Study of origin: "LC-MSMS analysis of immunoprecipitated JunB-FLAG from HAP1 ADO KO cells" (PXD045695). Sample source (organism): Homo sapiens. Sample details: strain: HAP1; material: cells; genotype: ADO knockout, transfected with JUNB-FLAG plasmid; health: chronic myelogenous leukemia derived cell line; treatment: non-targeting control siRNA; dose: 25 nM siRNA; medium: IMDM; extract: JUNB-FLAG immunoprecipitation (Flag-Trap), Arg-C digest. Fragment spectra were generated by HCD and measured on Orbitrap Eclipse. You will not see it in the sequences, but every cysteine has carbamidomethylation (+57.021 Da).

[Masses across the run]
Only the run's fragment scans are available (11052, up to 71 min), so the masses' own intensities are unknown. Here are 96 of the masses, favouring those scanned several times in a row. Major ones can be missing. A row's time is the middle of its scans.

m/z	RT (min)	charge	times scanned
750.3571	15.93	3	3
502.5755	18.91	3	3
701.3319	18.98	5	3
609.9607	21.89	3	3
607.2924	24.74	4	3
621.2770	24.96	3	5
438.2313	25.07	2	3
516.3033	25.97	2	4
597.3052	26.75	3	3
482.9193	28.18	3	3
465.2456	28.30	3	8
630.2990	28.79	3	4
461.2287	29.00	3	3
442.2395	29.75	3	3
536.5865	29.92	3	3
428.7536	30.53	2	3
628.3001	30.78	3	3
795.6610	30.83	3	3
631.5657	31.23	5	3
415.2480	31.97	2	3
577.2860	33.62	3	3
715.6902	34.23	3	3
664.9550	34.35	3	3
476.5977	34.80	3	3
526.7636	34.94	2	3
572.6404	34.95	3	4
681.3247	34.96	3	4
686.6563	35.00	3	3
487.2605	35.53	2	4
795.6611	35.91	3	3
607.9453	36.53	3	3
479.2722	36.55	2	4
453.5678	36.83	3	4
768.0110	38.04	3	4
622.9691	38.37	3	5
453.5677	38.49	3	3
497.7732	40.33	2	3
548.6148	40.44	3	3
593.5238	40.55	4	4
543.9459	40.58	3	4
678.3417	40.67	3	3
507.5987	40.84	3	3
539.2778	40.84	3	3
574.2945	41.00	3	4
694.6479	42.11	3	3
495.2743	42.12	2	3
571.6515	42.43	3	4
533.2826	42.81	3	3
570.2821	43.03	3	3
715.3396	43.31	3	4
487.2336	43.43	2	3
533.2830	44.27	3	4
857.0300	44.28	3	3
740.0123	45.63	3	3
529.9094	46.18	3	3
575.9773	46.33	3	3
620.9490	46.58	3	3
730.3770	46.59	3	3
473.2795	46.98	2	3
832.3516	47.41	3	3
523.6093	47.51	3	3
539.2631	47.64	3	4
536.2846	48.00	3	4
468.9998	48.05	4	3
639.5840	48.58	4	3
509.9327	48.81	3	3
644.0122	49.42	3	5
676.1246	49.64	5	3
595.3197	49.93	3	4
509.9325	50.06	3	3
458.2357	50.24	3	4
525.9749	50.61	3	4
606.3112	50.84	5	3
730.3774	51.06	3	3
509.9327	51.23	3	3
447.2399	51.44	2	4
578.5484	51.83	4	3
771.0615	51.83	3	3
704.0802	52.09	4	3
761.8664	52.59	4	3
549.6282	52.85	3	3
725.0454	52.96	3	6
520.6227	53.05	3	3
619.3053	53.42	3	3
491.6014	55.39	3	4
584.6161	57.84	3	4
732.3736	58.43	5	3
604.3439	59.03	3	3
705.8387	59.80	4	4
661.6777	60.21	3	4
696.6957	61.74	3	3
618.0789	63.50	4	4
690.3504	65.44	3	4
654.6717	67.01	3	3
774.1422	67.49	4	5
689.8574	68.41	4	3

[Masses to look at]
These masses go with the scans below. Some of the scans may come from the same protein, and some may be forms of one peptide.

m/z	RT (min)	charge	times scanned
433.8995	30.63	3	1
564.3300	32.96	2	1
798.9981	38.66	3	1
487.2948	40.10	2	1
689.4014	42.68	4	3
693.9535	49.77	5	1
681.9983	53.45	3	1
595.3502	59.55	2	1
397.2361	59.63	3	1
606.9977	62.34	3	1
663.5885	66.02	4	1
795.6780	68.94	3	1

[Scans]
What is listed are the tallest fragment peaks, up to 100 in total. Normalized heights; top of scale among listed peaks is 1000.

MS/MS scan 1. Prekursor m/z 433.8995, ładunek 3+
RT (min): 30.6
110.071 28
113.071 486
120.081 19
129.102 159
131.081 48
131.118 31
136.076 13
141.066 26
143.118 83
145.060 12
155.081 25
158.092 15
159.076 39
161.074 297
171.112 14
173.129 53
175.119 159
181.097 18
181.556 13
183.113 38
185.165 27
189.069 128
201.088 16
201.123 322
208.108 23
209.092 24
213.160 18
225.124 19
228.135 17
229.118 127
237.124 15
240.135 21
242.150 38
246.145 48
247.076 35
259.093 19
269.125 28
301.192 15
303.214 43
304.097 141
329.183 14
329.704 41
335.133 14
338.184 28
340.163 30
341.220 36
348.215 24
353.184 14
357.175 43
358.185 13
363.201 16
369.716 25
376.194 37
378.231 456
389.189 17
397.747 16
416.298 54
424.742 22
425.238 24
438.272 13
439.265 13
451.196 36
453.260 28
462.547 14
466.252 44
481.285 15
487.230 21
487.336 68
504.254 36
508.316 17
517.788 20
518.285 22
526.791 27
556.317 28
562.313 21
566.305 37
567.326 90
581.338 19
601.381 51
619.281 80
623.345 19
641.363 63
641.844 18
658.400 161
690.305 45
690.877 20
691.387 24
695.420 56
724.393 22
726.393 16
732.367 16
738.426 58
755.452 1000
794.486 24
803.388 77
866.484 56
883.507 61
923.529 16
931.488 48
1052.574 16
Call: GMDLQPGNALKR
Match confidence: almost certain
Other possibilities: n/a
Protein: Leucine-rich repeat-containing protein 47 (LRRC47, Q8N1G4)
What each peak is:
175.12 y_1
303.21 y_2
416.30 y_3
487.34 y_4
601.38 y_5
301.19 y_5++
658.40 y_6
329.70 y_6++
755.45 y_7
378.23 y_7++
883.51 y_8
556.32 y_10++
189.07 b_2
304.10 b_3
158.09 y_1-NH3
738.43 y_7-NH3
369.72 y_7-NH3++
866.48 y_8-NH3
161.07 a_2
155.08 internal PG
201.12 internal DL-CO
229.12 internal DL
242.15 internal LQ
247.08 internal MD
269.13 internal PGN
340.16 internal PGNA
357.18 internal DLQ
581.34 internal PGNALK

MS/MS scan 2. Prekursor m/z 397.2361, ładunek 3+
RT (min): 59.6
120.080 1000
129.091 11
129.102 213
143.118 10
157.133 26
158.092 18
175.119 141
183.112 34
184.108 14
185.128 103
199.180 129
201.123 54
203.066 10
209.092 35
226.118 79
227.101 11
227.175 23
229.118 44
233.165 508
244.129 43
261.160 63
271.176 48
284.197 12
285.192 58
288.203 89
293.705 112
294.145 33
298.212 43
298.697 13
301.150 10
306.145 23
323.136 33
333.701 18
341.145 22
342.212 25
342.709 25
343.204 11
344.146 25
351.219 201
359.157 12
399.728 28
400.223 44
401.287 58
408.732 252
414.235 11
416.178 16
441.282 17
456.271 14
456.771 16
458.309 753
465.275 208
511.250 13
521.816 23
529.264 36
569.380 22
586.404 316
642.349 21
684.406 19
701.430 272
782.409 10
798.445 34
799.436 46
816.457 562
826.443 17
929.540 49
Call: FLEVAQITLR
Match confidence: highly likely
Other possibilities: n/a
Protein: Prospero homeobox protein 1 (PROX1, Q92786)
What each peak is:
175.12 y_1
288.20 y_2
701.43 y_6
351.22 y_6++
929.54 y_8
465.28 y_8++
521.82 y_9++
261.16 b_2
158.09 y_1-NH3
271.18 y_2-NH3
684.41 y_6-NH3
342.21 y_6-H2O++
342.71 y_6-NH3++
456.27 y_8-H2O++
233.17 a_2
201.12 internal EV-CO
229.12 internal EV
414.24 internal AQIT
120.08 imm F
456.77 y_8-H2O++ isotope

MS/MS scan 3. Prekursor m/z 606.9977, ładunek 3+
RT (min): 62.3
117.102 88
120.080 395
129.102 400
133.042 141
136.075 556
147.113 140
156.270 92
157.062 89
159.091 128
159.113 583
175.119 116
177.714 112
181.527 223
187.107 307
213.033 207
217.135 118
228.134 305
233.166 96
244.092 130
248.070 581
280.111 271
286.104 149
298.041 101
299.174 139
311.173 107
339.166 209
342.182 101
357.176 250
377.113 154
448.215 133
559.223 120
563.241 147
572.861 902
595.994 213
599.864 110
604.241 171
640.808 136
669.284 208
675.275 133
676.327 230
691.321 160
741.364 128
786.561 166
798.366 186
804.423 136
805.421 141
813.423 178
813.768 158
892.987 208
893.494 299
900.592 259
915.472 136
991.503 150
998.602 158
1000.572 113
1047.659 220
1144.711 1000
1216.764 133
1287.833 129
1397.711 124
Call: SCENLAPFNTALKLLK
Match confidence: highly likely
Other possibilities: n/a
Protein: Aminoacyl tRNA synthase complex-interacting multifunctional protein 2 (AIMP2, Q13155)
What each peak is:
147.11 y_1
900.59 y_8
1047.66 y_9
1144.71 y_10
572.86 y_10++
248.07 b_2
377.11 b_3
604.24 b_5
675.28 b_6
129.10 y_1-H2O
599.86 y_11-NH3++
299.17 internal NLA
339.17 internal ENL-H2O
357.18 internal ENL
120.08 imm F
133.04 imm C(cam)

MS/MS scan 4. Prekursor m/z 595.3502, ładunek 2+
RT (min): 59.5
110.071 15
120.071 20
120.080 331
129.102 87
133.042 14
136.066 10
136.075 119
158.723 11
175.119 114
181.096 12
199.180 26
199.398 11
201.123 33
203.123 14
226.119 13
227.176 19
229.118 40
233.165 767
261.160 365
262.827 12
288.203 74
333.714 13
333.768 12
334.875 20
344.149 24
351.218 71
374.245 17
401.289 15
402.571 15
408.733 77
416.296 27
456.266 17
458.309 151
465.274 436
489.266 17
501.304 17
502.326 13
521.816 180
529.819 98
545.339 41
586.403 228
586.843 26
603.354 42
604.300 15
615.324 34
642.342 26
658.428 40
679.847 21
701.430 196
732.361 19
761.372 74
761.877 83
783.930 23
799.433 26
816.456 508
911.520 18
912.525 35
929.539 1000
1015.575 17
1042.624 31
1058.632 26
Same neutral mass as scan 2, in a different charge state and at about the same time. Recurring here: scan 2's b_2, y_1, y_2, y_6, y_6++, y_8, y_8++ and y_9++.
Call: FLEVAQITLR
Match confidence: almost certain
Other possibilities: n/a
Protein: Prospero homeobox protein 1 (PROX1, Q92786)
What each peak is:
175.12 y_1
288.20 y_2
701.43 y_6
351.22 y_6++
929.54 y_8
465.27 y_8++
1042.62 y_9
521.82 y_9++
261.16 b_2
489.27 b_4
1015.58 b_9
456.27 y_8-H2O++
233.17 a_2
586.84 parent-NH3++
201.12 internal EV-CO
229.12 internal EV
120.08 imm F

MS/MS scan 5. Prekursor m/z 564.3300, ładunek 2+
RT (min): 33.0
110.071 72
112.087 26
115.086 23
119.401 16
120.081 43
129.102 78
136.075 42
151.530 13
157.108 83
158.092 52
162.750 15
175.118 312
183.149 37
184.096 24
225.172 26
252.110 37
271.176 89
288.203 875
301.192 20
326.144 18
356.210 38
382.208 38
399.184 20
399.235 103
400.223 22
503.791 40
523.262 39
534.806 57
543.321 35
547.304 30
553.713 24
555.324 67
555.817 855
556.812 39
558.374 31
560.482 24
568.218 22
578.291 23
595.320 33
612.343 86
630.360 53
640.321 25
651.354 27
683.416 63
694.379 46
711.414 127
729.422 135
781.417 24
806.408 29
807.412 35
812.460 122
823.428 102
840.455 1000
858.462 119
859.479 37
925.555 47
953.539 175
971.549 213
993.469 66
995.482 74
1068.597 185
Call: RIEVNVELR
Match confidence: almost certain
Other possibilities: n/a
Protein: Importin subunit alpha-1 (KPNA2, P52292)
What each peak is:
175.12 y_1
288.20 y_2
630.36 y_5
729.42 y_6
858.46 y_7
971.55 y_8
399.24 b_3
612.34 b_5
711.41 b_6
356.21 b_6++
840.46 b_7
953.54 b_8
157.11 y_1-H2O
158.09 y_1-NH3
271.18 y_2-NH3
382.21 b_3-NH3
595.32 b_5-NH3
823.43 b_7-NH3
683.42 a_6
812.46 a_7
555.32 parent-H2O++
555.82 parent-NH3++
112.09 imm R-NH3

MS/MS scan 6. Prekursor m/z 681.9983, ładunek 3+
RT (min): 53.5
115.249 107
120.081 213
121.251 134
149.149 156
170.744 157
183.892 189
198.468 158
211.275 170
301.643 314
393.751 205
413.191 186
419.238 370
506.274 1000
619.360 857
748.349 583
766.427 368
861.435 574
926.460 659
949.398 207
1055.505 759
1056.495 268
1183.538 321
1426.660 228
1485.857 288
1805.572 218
Call: KSSSETQIQECFLSPFR
Match confidence: almost certain
Other possibilities: n/a
Protein: DNA repair and recombination protein RAD54-like (RAD54L, Q92698)
What each peak is:
419.24 y_3
506.27 y_4
619.36 y_5
766.43 y_6
926.46 y_7
1055.51 y_8
748.35 b_7
861.44 b_8
301.64 b_6-H2O++
120.08 imm F

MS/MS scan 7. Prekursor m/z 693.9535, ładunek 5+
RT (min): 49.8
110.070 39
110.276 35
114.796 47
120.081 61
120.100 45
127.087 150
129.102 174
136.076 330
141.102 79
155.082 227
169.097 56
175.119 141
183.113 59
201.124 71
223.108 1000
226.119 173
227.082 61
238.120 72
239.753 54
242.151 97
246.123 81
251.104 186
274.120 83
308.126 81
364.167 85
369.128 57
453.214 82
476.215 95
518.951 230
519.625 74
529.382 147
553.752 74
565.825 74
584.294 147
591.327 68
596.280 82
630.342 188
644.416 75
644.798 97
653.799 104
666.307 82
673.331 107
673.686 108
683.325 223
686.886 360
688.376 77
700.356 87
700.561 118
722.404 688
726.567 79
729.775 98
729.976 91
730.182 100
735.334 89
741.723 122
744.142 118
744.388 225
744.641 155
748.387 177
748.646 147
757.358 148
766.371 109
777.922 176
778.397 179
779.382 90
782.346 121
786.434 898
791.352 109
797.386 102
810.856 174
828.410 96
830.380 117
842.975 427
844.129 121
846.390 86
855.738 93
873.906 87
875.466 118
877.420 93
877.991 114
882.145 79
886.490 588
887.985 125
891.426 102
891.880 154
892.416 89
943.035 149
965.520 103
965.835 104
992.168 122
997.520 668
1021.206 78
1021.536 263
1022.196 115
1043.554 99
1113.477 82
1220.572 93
Call: SYGPAPGAGHVQEESNLSLQALESRQDDILKR
Match confidence: almost certain
Other possibilities: n/a
Protein: Aminoacyl tRNA synthase complex-interacting multifunctional protein 2 (AIMP2, Q13155)
What each peak is:
175.12 y_1
529.38 y_4
644.42 y_5
565.83 y_9++
630.34 y_10++
686.89 y_11++
722.40 y_12++
786.43 y_13++
842.98 y_14++
886.49 y_15++
591.33 y_15+++
943.04 y_16++
997.52 y_27+++
1021.21 y_28+++
251.10 b_2
308.13 b_3
476.22 b_5
791.35 b_16++
777.92 y_13-NH3++
683.33 b_8-H2O
782.35 b_16-H2O++
223.11 a_2
127.09 internal GP-CO
141.10 internal PA-CO
155.08 internal GP
169.10 internal PA
183.11 internal LS-H2O
201.12 internal LS
226.12 internal GPA
242.15 internal LQ
110.07 imm H
136.08 imm Y
1021.54 y_28+++ isotope

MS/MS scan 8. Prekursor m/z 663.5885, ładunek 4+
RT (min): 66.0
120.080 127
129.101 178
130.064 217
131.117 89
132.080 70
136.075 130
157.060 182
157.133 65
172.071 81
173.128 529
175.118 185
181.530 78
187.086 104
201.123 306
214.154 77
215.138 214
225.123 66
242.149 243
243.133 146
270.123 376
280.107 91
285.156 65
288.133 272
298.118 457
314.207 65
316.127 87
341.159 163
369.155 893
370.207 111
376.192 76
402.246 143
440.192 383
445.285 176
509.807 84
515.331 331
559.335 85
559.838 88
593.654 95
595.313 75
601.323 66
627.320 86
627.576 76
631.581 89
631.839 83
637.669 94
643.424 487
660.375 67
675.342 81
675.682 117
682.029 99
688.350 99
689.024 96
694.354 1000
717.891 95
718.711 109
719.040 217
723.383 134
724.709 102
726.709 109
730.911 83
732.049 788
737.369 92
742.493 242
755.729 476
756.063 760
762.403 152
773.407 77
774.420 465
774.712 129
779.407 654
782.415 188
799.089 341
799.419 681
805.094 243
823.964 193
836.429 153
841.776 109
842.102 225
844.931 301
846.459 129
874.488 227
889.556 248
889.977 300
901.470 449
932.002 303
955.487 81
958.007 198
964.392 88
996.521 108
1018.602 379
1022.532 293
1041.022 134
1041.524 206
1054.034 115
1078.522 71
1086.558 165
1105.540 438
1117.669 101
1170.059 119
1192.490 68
Call: EWAALGNMSKEDAMVEFVKLLNR
Match confidence: almost certain
Other possibilities: n/a
Protein: Golgi resident protein GCP60 (ACBD3, Q9H3P7)
What each peak is:
175.12 y_1
402.25 y_3
515.33 y_4
643.42 y_5
742.49 y_6
889.56 y_7
445.29 y_7++
1018.60 y_8
509.81 y_8++
1117.67 y_9
559.34 y_9++
660.38 y_11++
717.89 y_12++
782.42 y_13++
846.46 y_14++
889.98 y_15++
593.65 y_15+++
955.49 y_16++
675.34 y_17+++
1041.02 y_18++
694.35 y_18+++
732.05 y_19+++
755.73 y_20+++
779.41 y_21+++
316.13 b_2
773.41 y_13-H2O++
298.12 b_2-H2O
369.16 b_3-H2O
440.19 b_4-H2O
288.13 a_2
172.07 internal GN
242.15 internal ALG
285.16 internal LGN
120.08 imm F
559.84 y_9++ isotope
675.68 y_17+++ isotope
756.06 y_20+++ isotope
1041.52 y_18++ isotope

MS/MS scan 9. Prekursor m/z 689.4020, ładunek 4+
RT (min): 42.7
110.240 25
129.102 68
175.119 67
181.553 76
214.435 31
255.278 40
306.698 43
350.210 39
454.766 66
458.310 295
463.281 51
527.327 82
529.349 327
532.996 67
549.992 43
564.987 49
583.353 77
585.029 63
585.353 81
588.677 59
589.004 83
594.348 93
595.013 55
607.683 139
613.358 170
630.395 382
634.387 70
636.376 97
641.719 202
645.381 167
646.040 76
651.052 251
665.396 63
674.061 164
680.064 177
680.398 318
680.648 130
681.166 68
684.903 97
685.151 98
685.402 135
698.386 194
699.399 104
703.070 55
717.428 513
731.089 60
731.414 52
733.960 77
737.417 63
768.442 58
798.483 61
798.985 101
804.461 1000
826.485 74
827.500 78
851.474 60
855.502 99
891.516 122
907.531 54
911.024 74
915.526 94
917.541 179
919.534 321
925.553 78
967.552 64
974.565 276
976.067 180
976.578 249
Call: no reliable match

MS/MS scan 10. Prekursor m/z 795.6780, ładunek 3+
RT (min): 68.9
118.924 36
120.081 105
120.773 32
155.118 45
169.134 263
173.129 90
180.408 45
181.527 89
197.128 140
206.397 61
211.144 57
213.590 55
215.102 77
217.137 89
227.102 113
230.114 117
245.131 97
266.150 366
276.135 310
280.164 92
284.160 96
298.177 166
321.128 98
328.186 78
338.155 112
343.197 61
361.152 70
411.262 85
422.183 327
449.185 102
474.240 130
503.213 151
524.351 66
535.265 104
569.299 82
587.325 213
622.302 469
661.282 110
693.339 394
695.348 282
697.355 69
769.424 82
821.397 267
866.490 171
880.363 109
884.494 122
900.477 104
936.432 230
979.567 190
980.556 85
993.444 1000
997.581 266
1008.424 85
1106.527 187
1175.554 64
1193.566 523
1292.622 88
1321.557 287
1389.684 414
Call: [+42.0106]-MFQIPEFEPSEQEDSSSAER
Match confidence: highly likely
Other possibilities: n/a
Protein: Bcl2-associated agonist of cell death (BAD, Q92934)
What each peak is:
880.36 y_8
1008.42 y_9
1321.56 y_12
661.28 y_12++
321.13 b_2
449.19 b_3
120.08 imm F

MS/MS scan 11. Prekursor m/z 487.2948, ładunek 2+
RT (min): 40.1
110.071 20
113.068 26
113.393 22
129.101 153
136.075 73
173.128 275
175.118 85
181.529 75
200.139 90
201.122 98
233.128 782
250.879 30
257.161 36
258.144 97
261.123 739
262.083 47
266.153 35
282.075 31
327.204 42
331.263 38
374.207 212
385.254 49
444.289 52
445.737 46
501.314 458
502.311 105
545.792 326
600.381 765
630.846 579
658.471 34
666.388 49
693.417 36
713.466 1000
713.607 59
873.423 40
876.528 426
Call: PYIVGAVVR
Match confidence: almost certain
Other possibilities: n/a
Protein: Leucine-rich repeat-containing protein 47 (LRRC47, Q8N1G4)
What each peak is:
175.12 y_1
444.29 y_4
501.31 y_5
600.38 y_6
713.47 y_7
876.53 y_8
261.12 b_2
374.21 b_3
257.16 y_2-NH3
233.13 a_2
327.20 internal VGAV
136.08 imm Y

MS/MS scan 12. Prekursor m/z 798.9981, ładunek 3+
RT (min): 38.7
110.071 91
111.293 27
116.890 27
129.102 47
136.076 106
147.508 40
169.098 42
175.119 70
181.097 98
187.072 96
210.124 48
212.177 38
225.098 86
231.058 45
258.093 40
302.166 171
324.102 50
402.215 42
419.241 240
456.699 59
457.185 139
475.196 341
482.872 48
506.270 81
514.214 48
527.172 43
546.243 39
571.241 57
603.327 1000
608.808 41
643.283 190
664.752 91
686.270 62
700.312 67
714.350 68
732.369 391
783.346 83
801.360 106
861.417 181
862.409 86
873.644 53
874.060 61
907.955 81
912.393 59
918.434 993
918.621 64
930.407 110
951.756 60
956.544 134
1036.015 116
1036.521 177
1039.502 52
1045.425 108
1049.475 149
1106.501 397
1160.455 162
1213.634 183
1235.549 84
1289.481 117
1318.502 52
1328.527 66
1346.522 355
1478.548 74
Call: HSSYPAGTEDDEGMGEEPSPFR
Match confidence: almost certain
Other possibilities: n/a
Protein: Bcl2-associated agonist of cell death (BAD, Q92934)
What each peak is:
175.12 y_1
419.24 y_3
210.12 y_3++
506.27 y_4
603.33 y_5
302.17 y_5++
732.37 y_6
861.42 y_7
918.43 y_8
1049.48 y_9
1106.50 y_10
1235.55 y_11
225.10 b_2
475.20 b_4
643.28 b_6
700.31 b_7
801.36 b_8
930.41 b_9
1045.43 b_10
1160.46 b_11
1289.48 b_12
1346.52 b_13
402.22 y_3-NH3
714.35 y_6-H2O
457.19 b_4-H2O
783.35 b_8-H2O
912.39 b_9-H2O
456.70 b_9-H2O++
514.21 b_10-H2O++
1328.53 b_13-H2O
664.75 b_13-H2O++
169.10 internal PA
187.07 internal EG
571.24 internal PAGTED
110.07 imm H
136.08 imm Y

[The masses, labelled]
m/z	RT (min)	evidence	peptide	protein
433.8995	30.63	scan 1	GMDLQPGNALKR	LRRC47
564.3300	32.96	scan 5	RIEVNVELR	KPNA2
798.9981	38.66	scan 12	HSSYPAGTEDDEGMGEEPSPFR	BAD
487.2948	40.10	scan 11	PYIVGAVVR	LRRC47
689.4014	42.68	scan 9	unknown	-
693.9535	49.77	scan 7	SYGPAPGAGHVQEESNLSLQALESRQDDILKR	AIMP2
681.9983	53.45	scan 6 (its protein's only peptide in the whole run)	KSSSETQIQECFLSPFR	RAD54L (rests on one peptide)
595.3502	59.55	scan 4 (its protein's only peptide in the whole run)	FLEVAQITLR	PROX1 (rests on one peptide)
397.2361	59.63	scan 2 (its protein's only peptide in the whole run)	FLEVAQITLR	PROX1 (rests on one peptide)
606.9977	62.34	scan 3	SCENLAPFNTALKLLK	AIMP2
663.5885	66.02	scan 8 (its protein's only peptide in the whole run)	EWAALGNMSKEDAMVEFVKLLNR	ACBD3 (rests on one peptide)
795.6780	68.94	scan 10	[+42.0106]-MFQIPEFEPSEQEDSSSAER	BAD

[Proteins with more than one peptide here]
- Scans 1 and 11: 2 peptides of Leucine-rich repeat-containing protein 47 (LRRC47, Q8N1G4). These scans cover residues 334-354 of its 583 residues.
- Scans 3 and 7: 2 peptides of Aminoacyl tRNA synthase complex-interacting multifunctional protein 2 (AIMP2, Q13155). These scans cover residues 34-65 and 305-320 of its 320 residues.
- Scans 10 and 12: 2 peptides of Bcl2-associated agonist of cell death (BAD, Q92934). These scans cover residues 1-20 and 73-94 of its 168 residues.